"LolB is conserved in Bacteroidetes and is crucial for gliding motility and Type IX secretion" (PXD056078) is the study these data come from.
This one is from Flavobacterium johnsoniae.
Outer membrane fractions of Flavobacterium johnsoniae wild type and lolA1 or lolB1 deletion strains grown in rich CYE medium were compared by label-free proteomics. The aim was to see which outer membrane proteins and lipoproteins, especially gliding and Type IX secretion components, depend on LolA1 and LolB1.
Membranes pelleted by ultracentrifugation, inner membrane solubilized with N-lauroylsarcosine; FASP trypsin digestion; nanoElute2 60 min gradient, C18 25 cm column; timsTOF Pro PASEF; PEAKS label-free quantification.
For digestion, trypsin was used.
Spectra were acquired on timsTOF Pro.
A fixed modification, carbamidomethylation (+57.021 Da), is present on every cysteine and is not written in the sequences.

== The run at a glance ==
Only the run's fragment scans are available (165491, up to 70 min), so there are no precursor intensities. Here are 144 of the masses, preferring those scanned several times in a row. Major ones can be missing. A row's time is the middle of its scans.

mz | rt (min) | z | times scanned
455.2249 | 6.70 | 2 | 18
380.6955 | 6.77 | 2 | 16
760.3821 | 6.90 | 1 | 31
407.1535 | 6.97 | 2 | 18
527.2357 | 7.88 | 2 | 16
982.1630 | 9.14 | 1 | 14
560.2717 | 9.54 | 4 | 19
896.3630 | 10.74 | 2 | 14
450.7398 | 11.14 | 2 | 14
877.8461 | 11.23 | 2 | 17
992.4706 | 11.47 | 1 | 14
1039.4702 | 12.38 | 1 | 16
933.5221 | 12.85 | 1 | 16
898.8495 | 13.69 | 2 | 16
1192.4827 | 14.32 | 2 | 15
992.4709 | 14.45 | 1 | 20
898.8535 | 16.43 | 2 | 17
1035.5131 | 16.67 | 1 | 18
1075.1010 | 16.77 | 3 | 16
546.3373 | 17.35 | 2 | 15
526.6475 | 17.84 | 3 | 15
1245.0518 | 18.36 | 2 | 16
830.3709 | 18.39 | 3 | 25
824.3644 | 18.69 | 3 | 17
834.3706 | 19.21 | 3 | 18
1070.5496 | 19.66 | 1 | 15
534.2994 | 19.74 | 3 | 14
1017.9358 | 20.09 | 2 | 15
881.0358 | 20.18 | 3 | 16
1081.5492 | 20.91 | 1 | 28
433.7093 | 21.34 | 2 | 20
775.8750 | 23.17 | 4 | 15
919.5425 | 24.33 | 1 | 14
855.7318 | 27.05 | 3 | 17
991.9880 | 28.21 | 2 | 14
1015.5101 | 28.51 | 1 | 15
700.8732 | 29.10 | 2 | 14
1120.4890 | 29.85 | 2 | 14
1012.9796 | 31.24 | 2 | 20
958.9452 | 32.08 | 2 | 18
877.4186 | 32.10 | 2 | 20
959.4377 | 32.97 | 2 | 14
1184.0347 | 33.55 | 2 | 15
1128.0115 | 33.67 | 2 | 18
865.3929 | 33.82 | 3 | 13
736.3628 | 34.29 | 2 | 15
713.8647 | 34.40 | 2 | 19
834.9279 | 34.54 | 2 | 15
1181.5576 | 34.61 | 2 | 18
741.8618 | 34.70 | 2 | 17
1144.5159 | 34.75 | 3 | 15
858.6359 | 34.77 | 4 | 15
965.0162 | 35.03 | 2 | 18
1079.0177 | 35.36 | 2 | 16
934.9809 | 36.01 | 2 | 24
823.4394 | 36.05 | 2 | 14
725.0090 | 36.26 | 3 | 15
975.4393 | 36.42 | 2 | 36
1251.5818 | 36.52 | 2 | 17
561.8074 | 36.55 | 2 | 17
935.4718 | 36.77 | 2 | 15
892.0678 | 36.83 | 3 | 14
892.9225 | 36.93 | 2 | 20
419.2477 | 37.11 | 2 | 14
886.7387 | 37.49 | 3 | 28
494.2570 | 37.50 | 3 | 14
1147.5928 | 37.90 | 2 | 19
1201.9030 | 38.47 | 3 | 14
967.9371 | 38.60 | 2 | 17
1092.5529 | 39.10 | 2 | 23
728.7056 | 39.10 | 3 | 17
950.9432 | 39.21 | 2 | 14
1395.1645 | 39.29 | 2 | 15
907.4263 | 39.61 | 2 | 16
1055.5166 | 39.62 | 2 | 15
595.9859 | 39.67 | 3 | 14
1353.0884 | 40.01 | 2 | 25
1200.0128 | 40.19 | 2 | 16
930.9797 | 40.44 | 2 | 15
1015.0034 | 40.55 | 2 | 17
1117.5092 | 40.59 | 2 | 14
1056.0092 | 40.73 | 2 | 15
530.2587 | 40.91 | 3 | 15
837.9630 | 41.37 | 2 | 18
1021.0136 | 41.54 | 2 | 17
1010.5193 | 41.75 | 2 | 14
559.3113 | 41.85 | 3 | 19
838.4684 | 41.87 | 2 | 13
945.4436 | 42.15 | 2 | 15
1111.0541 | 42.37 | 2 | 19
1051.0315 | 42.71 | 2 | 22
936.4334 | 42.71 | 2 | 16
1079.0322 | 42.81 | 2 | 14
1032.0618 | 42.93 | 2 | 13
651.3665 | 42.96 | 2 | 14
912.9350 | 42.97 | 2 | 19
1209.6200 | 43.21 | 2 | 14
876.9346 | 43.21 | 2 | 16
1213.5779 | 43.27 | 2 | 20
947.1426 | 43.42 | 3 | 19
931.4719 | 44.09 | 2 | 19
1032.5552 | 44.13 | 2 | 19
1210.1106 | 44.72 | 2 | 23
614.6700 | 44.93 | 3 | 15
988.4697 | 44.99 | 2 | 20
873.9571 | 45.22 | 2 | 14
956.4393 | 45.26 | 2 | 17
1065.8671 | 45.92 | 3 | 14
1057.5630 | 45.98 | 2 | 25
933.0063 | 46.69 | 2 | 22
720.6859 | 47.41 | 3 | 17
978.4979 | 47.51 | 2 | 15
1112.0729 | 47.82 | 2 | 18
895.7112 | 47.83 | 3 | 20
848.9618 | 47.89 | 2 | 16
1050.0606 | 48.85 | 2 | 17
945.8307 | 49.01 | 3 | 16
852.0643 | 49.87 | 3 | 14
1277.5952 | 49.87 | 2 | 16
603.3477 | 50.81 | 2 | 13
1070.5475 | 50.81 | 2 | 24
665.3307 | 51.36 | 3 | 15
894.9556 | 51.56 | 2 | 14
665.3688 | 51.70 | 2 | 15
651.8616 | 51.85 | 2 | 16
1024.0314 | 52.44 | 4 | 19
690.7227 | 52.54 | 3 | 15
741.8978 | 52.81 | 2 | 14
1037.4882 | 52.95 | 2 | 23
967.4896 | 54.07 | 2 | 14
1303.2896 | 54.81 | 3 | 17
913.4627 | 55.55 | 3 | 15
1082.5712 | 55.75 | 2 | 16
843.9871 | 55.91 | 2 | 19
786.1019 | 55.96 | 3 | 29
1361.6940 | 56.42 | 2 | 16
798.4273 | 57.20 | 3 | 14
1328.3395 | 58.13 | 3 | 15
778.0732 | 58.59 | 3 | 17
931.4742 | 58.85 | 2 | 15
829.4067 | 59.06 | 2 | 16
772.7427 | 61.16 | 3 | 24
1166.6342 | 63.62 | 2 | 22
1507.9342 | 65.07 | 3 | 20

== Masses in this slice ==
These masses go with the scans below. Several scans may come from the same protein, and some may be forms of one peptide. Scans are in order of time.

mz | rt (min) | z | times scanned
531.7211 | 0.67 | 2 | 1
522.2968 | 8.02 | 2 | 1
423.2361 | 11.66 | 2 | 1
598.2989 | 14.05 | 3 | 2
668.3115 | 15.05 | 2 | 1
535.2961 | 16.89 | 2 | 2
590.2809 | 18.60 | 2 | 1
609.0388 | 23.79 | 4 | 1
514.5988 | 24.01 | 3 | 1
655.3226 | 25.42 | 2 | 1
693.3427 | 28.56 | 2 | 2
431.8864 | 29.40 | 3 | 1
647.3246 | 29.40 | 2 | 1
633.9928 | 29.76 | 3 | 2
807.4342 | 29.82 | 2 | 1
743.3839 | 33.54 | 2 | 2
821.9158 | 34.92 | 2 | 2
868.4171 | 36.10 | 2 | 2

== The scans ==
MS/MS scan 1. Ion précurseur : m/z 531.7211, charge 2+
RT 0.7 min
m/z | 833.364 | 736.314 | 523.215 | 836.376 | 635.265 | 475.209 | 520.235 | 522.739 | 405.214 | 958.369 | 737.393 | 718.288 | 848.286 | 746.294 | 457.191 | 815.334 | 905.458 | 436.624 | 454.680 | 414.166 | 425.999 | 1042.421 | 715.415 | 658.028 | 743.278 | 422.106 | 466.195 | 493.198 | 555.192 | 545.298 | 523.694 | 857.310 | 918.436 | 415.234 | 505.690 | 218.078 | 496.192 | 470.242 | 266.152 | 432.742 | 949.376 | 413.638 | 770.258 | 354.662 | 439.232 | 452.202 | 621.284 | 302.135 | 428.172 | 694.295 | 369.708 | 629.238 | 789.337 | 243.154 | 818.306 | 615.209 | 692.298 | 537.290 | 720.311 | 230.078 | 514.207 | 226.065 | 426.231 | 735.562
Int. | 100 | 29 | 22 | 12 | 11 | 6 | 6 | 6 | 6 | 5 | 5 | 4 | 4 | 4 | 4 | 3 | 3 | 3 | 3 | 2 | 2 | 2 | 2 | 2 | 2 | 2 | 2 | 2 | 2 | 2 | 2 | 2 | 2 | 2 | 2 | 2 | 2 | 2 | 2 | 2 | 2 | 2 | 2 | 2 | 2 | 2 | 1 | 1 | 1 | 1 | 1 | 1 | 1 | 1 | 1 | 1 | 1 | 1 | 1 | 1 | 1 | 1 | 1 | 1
Possible identities:
1. NDPTDDETR (confidence 99%)
Source protein: BatC-like protein (Fjoh_0721, A5FM13)
Fragment matches:
833.364	y7
736.314	y6
523.215	p-NH3 2+
635.265	y5
520.235	y4
405.214	y3
770.258	b7-NH3
428.172	b4
230.078	b2

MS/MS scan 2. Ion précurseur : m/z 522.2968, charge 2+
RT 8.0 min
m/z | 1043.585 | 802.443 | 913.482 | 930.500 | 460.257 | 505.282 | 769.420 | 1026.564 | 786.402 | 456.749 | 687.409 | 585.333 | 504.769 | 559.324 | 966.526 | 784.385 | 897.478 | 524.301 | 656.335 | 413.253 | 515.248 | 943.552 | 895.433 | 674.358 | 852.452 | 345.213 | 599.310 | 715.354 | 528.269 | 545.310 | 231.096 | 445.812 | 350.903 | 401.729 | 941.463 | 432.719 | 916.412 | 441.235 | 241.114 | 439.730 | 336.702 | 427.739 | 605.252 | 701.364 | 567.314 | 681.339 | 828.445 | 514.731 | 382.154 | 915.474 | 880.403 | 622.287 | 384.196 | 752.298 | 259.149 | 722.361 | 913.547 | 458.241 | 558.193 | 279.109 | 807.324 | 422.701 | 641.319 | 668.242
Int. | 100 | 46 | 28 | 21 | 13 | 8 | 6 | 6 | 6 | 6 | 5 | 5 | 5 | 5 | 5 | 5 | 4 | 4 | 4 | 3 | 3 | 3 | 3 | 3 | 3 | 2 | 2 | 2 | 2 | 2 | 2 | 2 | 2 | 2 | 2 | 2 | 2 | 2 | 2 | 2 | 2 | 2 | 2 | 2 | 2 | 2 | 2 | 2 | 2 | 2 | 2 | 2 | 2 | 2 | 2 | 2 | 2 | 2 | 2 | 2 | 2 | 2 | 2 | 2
Possible identities:
1. IQDKVNAQK (confidence 99%)
Source protein: BatC-like protein (Fjoh_0721, A5FM13)
Fragment matches:
1043.585	p
802.443	y7
913.482	y8-NH3
930.500	y8
460.257	y4
769.420	b7
456.749	y8-H2O 2+
687.409	y6
559.324	y5
897.478	b8
413.253	internal KVNA
401.729	y7 2+
567.314	b5-NH3

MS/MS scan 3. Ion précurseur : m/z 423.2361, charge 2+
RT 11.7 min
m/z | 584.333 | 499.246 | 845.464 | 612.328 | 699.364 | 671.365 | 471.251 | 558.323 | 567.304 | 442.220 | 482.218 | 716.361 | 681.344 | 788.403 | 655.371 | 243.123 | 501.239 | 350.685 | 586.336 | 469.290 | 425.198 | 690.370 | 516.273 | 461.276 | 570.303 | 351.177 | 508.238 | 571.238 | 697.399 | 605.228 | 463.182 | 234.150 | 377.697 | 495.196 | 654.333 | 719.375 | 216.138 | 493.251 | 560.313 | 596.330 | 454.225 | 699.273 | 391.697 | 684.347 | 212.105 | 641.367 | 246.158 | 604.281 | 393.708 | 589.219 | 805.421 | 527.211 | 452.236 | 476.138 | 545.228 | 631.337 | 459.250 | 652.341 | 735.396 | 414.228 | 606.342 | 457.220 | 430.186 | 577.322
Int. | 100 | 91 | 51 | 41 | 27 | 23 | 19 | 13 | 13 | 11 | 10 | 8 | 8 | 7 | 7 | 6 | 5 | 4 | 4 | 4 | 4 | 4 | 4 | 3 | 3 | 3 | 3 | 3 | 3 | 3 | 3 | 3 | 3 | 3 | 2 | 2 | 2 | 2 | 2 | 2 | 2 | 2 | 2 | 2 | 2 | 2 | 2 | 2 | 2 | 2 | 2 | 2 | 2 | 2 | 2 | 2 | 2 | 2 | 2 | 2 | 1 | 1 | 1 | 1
Possible identities:
1. RMPGGISK (confidence 99%)
Source protein: BatC-like protein (Fjoh_0721, A5FM13)
Fragment matches:
584.333	a6
499.246	b5
845.464	p
612.328	b6
699.364	b7
671.365	y7-H2O
471.251	a5
558.323	y6
442.220	b4
482.218	b5-NH3
681.344	b7-H2O
425.198	b4-NH3
461.276	y5
216.138	y2-H2O
212.105	internal PGG
414.228	p-H2O 2+

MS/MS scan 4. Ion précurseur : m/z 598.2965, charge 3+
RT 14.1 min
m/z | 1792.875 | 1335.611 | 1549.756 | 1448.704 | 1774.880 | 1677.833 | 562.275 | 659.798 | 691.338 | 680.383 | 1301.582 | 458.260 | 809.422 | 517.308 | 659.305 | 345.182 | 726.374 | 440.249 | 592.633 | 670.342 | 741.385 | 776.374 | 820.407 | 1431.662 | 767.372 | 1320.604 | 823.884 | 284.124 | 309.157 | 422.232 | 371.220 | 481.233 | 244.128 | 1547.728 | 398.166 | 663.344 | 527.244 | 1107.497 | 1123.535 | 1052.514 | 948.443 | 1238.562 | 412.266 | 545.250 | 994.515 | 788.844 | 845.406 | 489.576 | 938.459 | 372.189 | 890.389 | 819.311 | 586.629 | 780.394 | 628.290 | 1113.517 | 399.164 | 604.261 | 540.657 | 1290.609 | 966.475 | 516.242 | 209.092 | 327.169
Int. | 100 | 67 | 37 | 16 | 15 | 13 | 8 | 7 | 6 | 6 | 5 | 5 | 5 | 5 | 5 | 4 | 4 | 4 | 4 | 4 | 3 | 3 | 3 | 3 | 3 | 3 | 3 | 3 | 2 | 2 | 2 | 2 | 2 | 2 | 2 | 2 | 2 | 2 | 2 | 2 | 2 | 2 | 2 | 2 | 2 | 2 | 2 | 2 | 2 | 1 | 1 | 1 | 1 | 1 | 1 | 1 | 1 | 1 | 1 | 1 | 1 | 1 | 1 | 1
Possible identities:
1. DKTLPDANEEYKQNK (confidence 99%)
Source protein: BatC-like protein (Fjoh_0721, A5FM13)
Fragment matches:
1792.875	p
1335.611	y11
1549.756	y13
1448.704	y12
1677.833	y14
562.275	y9 2+
659.798	y11-NH3 2+
680.383	y5
458.260	b4
809.422	y6
517.308	y4
659.305	y11-H2O 2+
345.182	b3
440.249	b4-H2O
670.342	b6
741.385	b7
1431.662	y12-NH3
823.884	b14 2+
284.124	internal PDA
244.128	b2
398.166	internal PDAN
663.344	y5-NH3
1123.535	y9
1052.514	y8
1238.562	y10
938.459	y7
372.189	y3-NH3
1113.517	b10
327.169	b3-H2O

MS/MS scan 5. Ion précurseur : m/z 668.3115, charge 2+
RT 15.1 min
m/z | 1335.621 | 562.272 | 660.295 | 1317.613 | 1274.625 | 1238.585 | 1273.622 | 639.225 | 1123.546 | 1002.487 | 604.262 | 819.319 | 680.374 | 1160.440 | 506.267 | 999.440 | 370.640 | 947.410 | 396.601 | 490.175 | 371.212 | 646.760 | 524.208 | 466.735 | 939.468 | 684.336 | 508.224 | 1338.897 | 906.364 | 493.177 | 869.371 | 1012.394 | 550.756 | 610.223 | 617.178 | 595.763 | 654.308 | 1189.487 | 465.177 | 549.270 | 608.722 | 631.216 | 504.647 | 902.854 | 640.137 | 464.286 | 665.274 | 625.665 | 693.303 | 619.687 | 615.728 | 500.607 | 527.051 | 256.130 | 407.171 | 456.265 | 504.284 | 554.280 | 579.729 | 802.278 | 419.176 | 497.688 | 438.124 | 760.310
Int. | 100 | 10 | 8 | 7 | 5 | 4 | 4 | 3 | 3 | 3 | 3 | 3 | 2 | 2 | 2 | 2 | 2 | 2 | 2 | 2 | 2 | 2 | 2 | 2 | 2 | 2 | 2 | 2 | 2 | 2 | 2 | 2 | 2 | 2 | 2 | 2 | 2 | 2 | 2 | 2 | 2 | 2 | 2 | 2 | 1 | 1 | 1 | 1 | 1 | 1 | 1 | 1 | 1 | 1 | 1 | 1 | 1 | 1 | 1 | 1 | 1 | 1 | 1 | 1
Compared with scan 4, the neutral mass is about 457.26 Da lighter. Shared peaks include that scan's y5, y9, y9 2+ and y10.
Possible identities:
1. PDANEEYKQNK (confidence 65%)
Source protein: BatC-like protein (Fjoh_0721, A5FM13), if the peptide is right
Fragment matches:
1335.621	p
562.272	y9 2+
1238.585	y10
639.225	b6-NH3
1123.546	y9
819.319	b7
680.374	y5
947.410	b8
256.130	a3
802.278	b7-NH3

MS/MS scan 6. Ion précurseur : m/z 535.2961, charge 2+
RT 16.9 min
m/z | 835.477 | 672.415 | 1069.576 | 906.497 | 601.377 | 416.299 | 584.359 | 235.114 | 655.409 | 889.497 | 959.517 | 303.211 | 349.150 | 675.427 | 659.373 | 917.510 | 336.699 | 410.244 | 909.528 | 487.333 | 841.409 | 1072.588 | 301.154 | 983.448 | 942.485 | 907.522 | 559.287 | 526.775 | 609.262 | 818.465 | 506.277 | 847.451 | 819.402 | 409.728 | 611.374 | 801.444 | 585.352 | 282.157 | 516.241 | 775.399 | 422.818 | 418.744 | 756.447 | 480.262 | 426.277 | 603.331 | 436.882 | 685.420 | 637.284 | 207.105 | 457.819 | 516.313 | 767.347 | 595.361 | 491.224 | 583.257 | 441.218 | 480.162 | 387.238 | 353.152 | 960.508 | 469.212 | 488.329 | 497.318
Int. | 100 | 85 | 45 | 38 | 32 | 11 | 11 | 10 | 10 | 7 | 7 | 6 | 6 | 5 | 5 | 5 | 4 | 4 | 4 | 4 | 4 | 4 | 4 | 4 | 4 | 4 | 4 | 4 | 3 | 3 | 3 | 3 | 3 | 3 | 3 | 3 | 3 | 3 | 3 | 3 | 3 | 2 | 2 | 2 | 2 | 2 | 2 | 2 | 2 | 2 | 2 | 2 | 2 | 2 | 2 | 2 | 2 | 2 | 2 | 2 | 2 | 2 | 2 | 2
Possible identities:
1. YAYANAIKR (confidence 99%)
Source protein: BatC-like protein (Fjoh_0721, A5FM13)
Fragment matches:
835.477	y7
672.415	y6
1069.576	p
601.377	y5
416.299	y3
584.359	y5-NH3
889.497	y8-NH3
303.211	y2
349.150	internal YAN
487.333	y4
526.775	p-NH3 2+
818.465	y7-NH3
409.728	y7-NH3 2+
583.257	b5
469.212	b4

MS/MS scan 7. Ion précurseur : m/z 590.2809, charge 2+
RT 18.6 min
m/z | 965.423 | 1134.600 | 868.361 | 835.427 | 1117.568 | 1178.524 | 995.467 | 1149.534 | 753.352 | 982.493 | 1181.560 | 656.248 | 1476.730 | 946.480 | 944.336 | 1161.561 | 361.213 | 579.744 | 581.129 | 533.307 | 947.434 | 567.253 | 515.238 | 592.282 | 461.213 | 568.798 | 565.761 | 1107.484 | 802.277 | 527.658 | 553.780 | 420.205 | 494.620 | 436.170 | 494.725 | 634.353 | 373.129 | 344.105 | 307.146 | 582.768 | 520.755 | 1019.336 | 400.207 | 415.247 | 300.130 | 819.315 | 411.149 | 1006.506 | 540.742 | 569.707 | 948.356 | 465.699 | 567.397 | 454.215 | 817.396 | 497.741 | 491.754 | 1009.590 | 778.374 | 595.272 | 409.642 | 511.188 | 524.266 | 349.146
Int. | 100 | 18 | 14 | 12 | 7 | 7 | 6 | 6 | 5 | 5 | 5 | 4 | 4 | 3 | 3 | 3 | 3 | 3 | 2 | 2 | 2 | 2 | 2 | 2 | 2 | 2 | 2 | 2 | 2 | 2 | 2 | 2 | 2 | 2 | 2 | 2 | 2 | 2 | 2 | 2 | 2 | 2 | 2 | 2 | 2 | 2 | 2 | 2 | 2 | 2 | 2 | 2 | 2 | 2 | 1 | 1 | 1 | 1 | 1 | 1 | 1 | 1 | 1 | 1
Possible identities:
1. TLPDANEEYK (confidence 45%)
Source protein: BatC-like protein (Fjoh_0721, A5FM13), if the peptide is right
Fragment matches:
965.423	y8
868.361	y7
753.352	y6
656.248	internal PDANEE
595.272	b6-NH3

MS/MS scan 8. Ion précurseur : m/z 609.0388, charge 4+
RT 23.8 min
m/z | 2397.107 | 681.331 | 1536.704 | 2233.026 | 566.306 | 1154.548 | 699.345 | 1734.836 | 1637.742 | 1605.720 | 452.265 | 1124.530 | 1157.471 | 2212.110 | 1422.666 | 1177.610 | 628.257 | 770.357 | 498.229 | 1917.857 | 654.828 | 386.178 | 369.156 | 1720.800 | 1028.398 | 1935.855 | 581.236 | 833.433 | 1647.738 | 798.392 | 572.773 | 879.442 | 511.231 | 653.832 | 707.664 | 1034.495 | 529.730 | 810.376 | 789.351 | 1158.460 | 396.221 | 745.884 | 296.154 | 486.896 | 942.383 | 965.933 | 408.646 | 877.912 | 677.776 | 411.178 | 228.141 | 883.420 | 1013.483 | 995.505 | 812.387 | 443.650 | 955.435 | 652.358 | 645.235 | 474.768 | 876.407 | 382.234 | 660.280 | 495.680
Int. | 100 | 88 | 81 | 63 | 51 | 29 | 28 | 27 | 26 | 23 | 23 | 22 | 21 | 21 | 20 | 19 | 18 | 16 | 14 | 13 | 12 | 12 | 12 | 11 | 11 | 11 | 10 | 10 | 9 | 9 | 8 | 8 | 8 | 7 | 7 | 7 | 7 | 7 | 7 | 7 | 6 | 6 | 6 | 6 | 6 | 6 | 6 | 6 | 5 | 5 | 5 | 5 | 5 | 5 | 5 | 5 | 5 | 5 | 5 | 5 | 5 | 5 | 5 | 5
Possible identities:
1. EALRNDPTDDETRYNYVYAK (confidence 90%)
Source protein: BatC-like protein (Fjoh_0721, A5FM13)
Fragment matches:
681.331	b6-H2O
1536.704	y12
2233.026	y18
566.306	b5-H2O
699.345	b6
1637.742	y13
452.265	b4-H2O
1177.610	y9
498.229	b9-NH3 2+
386.178	internal RND
1935.855	b16-H2O
879.442	b8-H2O
653.832	y10 2+
810.376	y13-H2O 2+

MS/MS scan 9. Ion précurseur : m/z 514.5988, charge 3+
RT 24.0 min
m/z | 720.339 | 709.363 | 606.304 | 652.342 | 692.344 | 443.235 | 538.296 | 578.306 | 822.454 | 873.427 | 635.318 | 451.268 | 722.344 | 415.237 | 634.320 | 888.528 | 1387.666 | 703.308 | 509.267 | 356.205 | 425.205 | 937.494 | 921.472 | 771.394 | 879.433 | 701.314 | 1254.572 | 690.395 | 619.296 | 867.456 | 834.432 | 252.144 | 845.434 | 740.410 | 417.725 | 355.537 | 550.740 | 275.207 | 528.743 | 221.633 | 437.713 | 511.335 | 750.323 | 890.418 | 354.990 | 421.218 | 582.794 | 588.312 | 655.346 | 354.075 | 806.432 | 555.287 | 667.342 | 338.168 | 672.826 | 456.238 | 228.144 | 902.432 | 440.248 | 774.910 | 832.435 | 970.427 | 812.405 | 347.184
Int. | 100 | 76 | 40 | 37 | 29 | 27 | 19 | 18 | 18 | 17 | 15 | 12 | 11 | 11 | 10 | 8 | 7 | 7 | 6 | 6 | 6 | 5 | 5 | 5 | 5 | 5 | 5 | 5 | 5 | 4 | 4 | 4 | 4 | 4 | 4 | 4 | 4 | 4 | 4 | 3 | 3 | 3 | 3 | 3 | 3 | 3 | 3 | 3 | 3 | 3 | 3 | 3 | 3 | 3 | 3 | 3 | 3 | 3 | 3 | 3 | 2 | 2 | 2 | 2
Possible identities:
1. RAAGSYNLGNSIYR (confidence 99%)
Source protein: BatC-like protein (Fjoh_0721, A5FM13)
Fragment matches:
720.339	b7
709.363	y6
606.304	b6
652.342	y5
692.344	y6-NH3
443.235	b5
538.296	y4
578.306	a6
822.454	y7
873.427	b9-NH3
635.318	y5-NH3
451.268	y3
634.320	y5-H2O
703.308	b7-NH3
356.205	b4
771.394	p 2+
228.144	b2

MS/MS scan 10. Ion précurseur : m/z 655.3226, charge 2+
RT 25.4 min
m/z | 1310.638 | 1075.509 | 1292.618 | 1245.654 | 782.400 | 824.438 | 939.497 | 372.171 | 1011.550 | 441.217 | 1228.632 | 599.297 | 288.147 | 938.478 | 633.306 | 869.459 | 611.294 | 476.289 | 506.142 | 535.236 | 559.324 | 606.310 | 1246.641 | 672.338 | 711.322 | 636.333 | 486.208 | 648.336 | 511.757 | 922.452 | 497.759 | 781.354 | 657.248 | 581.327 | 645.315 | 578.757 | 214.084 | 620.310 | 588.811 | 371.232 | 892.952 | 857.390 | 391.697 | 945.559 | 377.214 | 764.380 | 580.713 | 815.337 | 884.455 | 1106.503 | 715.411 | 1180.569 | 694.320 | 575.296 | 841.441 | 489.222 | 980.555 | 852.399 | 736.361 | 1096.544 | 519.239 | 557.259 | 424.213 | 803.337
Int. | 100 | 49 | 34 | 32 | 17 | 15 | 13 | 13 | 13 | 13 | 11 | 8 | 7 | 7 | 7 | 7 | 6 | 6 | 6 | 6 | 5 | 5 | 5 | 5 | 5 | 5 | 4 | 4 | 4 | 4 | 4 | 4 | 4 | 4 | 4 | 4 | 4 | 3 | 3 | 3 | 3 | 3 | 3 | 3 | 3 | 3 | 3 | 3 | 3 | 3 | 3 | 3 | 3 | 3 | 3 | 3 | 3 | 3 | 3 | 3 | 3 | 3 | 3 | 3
Possible identities:
1. AYHNLGNVFM[+15.9949]K (confidence 90%)
Source protein: BatC-like protein (Fjoh_0721, A5FM13)
Fragment matches:
824.438	y7
372.171	b3
441.217	y3
599.297	b5
938.478	y8
611.294	y10-NH3 2+
476.289	y4-CH4SO
486.208	b4
694.320	y6-NH3
852.399	b8-NH3

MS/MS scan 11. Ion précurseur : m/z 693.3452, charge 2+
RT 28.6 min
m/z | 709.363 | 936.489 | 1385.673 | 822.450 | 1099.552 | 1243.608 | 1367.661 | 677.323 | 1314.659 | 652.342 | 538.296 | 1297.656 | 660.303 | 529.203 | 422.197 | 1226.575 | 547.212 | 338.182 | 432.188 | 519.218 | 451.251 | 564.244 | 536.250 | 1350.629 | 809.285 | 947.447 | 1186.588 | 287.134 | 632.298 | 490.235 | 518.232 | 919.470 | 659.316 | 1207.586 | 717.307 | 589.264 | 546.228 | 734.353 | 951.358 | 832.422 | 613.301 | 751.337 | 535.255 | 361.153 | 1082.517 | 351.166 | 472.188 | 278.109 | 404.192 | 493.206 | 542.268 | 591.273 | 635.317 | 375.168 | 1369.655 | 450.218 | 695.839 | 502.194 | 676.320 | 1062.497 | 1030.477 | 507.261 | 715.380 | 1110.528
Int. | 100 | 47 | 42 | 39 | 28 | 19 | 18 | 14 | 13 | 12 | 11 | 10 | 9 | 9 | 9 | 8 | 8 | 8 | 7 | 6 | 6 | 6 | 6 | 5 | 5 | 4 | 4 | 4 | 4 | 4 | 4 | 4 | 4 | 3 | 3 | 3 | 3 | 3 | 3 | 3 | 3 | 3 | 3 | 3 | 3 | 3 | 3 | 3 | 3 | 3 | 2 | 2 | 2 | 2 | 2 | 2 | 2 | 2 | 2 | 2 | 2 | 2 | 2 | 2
Against scan 9, this peptide measures about 156.10 Da lighter. The peaks in common include that scan's y4, y5, y6 and y7. Shifted by that mass: that scan's b5 to 287.134 (b4 here), b7 to 564.244 (b6 here).
Possible identities:
1. AAGSYNLGNSIYR (confidence 99%)
Source protein: BatC-like protein (Fjoh_0721, A5FM13)
Fragment matches:
709.363	y6
936.489	y8
1385.673	p
822.450	y7
1099.552	y9
1243.608	y11
677.323	b7
1314.659	y12
652.342	y5
538.296	y4
660.303	b7-NH3
1226.575	y11-NH3
547.212	b6-NH3
338.182	y2
432.188	b5-H2O
564.244	b6
536.250	a6
1186.588	y10
287.134	b4
919.470	y8-NH3
659.316	b7-H2O
546.228	b6-H2O
734.353	b8
613.301	y11-H2O 2+
1082.517	y9-NH3
635.317	y5-NH3

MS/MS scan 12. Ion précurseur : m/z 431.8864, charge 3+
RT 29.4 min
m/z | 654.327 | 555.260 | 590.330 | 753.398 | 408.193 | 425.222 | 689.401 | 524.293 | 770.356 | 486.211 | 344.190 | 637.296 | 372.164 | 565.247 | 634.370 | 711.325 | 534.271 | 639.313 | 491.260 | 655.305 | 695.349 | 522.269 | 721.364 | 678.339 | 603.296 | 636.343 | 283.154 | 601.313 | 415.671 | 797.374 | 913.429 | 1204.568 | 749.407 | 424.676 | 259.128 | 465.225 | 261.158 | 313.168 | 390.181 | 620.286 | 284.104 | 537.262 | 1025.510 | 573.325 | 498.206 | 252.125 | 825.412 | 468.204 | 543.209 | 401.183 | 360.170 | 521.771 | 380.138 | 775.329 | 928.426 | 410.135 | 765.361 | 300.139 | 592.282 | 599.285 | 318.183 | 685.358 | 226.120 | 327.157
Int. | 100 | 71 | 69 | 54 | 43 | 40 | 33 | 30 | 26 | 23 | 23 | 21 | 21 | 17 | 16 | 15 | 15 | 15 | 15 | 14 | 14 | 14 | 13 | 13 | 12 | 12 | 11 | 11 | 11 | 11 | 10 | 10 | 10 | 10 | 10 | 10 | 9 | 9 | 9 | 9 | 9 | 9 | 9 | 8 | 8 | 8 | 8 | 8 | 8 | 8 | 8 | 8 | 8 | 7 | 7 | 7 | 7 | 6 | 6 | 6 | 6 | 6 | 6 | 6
Relative to scan 10, this peptide measures about 15.99 Da lighter. The peaks in common include that scan's b3, b4 and b5. Moved by the same mass: scan 10's y3 to 425.222.
Possible identities:
1. AYHNLGNVFMK (confidence 98%)
Source protein: BatC-like protein (Fjoh_0721, A5FM13)
Fragment matches:
408.193	y3-NH3
425.222	y3
524.293	y4
770.356	b7
486.211	b4
372.164	b3
695.349	y6
678.339	y6-NH3
603.296	y10-NH3 2+
468.204	b4-H2O
521.771	y9-NH3 2+
599.285	b5

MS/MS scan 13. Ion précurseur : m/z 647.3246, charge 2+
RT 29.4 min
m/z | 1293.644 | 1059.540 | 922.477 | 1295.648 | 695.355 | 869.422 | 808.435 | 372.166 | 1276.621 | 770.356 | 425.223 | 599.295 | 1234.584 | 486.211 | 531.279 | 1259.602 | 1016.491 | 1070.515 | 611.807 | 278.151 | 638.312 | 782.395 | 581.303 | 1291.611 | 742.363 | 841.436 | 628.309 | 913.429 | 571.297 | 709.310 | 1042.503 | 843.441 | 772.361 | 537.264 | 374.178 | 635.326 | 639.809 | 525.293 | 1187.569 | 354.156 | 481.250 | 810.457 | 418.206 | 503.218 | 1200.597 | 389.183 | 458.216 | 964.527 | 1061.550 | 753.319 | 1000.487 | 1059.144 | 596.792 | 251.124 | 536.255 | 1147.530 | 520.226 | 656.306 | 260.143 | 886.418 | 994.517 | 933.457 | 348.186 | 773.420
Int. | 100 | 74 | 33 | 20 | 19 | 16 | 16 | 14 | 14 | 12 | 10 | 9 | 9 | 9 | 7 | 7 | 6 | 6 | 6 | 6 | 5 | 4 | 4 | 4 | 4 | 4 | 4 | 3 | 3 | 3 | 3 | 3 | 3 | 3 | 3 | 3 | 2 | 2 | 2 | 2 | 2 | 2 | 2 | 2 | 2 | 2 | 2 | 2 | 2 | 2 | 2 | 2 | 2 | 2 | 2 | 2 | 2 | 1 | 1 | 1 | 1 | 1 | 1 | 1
The same neutral mass as scan 12, in a different charge state and at about the same time. The peaks in common include that scan's b3, b4, b5, b7, y3 and y6.
Possible identities:
1. AYHNLGNVFMK (confidence 99%)
Source protein: BatC-like protein (Fjoh_0721, A5FM13)
Fragment matches:
1293.644	p
1059.540	y9
922.477	y8
695.355	y6
869.422	b8
808.435	y7
372.166	b3
770.356	b7
425.223	y3
599.295	b5
486.211	b4
1016.491	b9
611.807	y10 2+
278.151	y2
638.312	p-H2O 2+
742.363	a7
571.297	a5
1042.503	y9-NH3
354.156	b3-H2O
418.206	internal GNVF
458.216	a4
753.319	b7-NH3
1147.530	b10
656.306	b6
260.143	y2-H2O
348.186	y6 2+

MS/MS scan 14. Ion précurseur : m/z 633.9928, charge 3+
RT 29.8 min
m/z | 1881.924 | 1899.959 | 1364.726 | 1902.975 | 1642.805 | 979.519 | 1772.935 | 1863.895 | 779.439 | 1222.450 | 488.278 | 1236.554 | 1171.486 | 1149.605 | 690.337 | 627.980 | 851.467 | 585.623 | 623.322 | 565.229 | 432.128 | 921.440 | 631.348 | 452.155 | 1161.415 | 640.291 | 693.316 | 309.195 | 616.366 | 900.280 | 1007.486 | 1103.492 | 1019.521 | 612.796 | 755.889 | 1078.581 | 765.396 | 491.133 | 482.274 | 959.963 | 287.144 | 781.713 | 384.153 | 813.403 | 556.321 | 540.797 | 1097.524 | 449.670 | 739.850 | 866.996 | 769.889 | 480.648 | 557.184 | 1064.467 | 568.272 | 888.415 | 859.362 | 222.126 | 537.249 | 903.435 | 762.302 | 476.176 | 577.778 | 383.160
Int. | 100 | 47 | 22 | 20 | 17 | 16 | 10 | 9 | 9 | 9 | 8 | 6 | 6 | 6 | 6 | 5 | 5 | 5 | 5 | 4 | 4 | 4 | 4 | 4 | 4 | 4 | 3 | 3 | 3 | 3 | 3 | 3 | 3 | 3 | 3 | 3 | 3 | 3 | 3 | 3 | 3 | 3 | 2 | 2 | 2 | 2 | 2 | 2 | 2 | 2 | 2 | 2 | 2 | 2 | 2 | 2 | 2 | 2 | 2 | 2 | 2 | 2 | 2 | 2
Possible identities:
1. EKDYSQAVEAYKEALR (confidence 90%)
Source protein: BatC-like protein (Fjoh_0721, A5FM13)
Fragment matches:
1364.726	y12
1642.805	y14
979.519	y8
779.439	y6
488.278	y4
1149.605	y10
627.980	p-H2O 3+
921.440	b8
616.366	y5
1103.492	b10-H2O
755.889	y13-NH3 2+
1078.581	y9
813.403	y14-NH3 2+
903.435	b8-H2O

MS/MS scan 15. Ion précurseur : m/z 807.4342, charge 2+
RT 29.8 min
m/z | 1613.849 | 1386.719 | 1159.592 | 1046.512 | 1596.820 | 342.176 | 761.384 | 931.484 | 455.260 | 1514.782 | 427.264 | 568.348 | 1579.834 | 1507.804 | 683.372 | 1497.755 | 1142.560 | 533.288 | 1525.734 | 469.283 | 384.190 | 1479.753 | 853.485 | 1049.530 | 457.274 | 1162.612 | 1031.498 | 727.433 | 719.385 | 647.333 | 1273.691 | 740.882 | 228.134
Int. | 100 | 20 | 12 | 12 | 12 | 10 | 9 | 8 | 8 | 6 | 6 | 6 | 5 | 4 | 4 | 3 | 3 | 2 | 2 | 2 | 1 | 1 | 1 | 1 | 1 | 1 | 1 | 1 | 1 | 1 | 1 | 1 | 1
Possible identities:
1. VQNLLDAVNNEEKK (confidence 99%)
Source protein: BatC-like protein (Fjoh_0721, A5FM13)
Fragment matches:
1613.849	p
1386.719	y12
1159.592	y10
1046.512	y9
342.176	b3
761.384	y6
931.484	y8
455.260	b4
1514.782	y13
427.264	a4
568.348	b5
683.372	b6
1497.755	y13-NH3
1142.560	y10-NH3
533.288	y4
853.485	b8
647.333	y5
228.134	b2

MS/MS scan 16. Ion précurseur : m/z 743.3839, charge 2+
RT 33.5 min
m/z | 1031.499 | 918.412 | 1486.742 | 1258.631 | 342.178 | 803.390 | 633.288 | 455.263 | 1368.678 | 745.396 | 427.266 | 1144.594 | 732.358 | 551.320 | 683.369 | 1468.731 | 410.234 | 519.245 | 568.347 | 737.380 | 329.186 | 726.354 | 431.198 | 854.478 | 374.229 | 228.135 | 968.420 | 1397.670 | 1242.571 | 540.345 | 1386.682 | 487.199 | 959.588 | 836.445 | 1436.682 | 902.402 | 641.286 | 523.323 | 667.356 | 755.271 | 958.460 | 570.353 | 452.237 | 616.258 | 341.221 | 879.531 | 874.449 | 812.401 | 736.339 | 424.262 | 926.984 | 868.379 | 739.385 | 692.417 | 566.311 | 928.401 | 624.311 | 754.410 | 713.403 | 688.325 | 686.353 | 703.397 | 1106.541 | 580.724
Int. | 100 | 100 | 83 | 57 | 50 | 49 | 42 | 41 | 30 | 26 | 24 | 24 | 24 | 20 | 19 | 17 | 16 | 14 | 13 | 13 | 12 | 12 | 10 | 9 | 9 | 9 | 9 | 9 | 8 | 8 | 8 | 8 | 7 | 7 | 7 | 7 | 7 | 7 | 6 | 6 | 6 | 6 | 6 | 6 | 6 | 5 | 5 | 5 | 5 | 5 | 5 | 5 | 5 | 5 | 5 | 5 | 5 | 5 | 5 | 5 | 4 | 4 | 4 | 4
Compared with scan 15, the neutral mass is about 128.10 Da lighter. Recurring here: scan 15's b2, b3, b4, b5 and b6. Shifted by that mass: scan 15's y5 to 519.245 (y4 here), y6 to 633.288 (y5 here), y8 to 803.390 (y7 here), y9 to 918.412 (y8 here), y10 to 1031.499 (y9 here).
Possible identities:
1. VQNLLDAVNNEEK (confidence 99%)
Source protein: BatC-like protein (Fjoh_0721, A5FM13)
Fragment matches:
1031.499	y9
918.412	y8
1258.631	y11
342.178	b3
803.390	y7
633.288	y5
455.263	b4
1368.678	y12-H2O
427.266	a4
1144.594	y10
732.358	y6
551.320	b5-NH3
683.369	b6
519.245	y4
568.347	b5
737.380	b7-NH3
228.135	b2
1386.682	y12
836.445	b8-NH3
616.258	y5-NH3
341.221	internal NLL
754.410	b7

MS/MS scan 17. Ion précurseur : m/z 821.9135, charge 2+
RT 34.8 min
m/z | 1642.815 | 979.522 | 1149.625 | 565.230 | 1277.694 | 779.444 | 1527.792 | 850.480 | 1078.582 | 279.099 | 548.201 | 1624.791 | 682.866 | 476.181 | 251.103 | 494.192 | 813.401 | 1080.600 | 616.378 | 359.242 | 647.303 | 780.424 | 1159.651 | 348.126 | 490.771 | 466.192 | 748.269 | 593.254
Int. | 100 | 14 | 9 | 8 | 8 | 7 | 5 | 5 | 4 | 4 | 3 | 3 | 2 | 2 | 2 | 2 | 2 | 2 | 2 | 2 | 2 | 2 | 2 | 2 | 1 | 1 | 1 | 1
Compared with scan 14, the neutral mass is about 257.14 Da lighter. The peaks in common include scan 14's y5, y6, y8, y9 and y10.
Possible identities:
1. DYSQAVEAYKEALR (confidence 99%)
Source protein: BatC-like protein (Fjoh_0721, A5FM13)
Fragment matches:
1642.815	p
979.522	y8
1149.625	y10
565.230	b5
1277.694	y11
779.444	y6
1527.792	y13
850.480	y7
1078.582	y9
279.099	b2
548.201	b5-NH3
682.866	y12 2+
476.181	b4-H2O
251.103	a2
494.192	b4
813.401	p-NH3 2+
616.378	y5
359.242	y3
348.126	b3-H2O
466.192	a4

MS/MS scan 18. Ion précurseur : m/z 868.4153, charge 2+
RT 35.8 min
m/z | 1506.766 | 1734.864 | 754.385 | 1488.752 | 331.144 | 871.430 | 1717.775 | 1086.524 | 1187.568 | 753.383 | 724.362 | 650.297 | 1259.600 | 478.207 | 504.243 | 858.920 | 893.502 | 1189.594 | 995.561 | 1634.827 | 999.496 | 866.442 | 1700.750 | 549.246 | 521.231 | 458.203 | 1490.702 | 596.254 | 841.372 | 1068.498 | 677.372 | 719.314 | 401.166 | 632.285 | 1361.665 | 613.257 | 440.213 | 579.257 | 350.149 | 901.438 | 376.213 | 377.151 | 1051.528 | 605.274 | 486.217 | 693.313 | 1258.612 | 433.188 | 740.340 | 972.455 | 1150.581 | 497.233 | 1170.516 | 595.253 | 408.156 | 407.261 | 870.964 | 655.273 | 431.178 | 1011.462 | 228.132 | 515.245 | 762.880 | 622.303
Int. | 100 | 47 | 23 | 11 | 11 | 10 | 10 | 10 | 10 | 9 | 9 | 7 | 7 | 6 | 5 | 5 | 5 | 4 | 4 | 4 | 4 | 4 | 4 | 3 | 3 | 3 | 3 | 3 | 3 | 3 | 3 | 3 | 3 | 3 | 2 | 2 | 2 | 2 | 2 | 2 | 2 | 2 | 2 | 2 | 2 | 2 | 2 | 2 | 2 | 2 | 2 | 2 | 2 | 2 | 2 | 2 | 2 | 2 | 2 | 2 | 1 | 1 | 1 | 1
Possible identities: unknown

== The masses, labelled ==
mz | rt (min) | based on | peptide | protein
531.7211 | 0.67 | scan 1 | NDPTDDETR | BatC-like protein (A5FM13)
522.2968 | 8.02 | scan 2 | IQDKVNAQK | BatC-like protein (A5FM13)
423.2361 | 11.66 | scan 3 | RMPGGISK | BatC-like protein (A5FM13)
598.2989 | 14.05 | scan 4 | DKTLPDANEEYKQNK | BatC-like protein (A5FM13)
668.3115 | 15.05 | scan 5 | PDANEEYKQNK (uncertain) | BatC-like protein (A5FM13), if the peptide is right
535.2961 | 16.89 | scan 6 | YAYANAIKR | BatC-like protein (A5FM13)
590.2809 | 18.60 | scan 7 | TLPDANEEYK (only a guess) | BatC-like protein (A5FM13), if the peptide is right
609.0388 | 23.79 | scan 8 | EALRNDPTDDETRYNYVYAK | BatC-like protein (A5FM13)
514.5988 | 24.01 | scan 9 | RAAGSYNLGNSIYR | BatC-like protein (A5FM13)
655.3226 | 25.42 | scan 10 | AYHNLGNVFM[+15.9949]K | BatC-like protein (A5FM13)
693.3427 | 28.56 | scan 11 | AAGSYNLGNSIYR | BatC-like protein (A5FM13)
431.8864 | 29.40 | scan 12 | AYHNLGNVFMK | BatC-like protein (A5FM13)
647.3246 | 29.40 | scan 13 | AYHNLGNVFMK | BatC-like protein (A5FM13)
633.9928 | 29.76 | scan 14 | EKDYSQAVEAYKEALR | BatC-like protein (A5FM13)
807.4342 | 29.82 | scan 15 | VQNLLDAVNNEEKK | BatC-like protein (A5FM13)
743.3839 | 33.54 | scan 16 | VQNLLDAVNNEEK | BatC-like protein (A5FM13)
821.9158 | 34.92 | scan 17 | DYSQAVEAYKEALR | BatC-like protein (A5FM13)
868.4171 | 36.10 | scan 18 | unknown | -

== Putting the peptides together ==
- Scans 1, 2, 3, 4, 6, 8, 9, 10, 11, 12, 13, 14, 15, 16 and 17: 13 peptides of BatC-like protein (Fjoh_0721, A5FM13). These scans cover residues 22-36, 54-67, 76-84, 94-136, 214-221 and 224-246 of its 258 residues. Scans 5 and 7 may belong here too.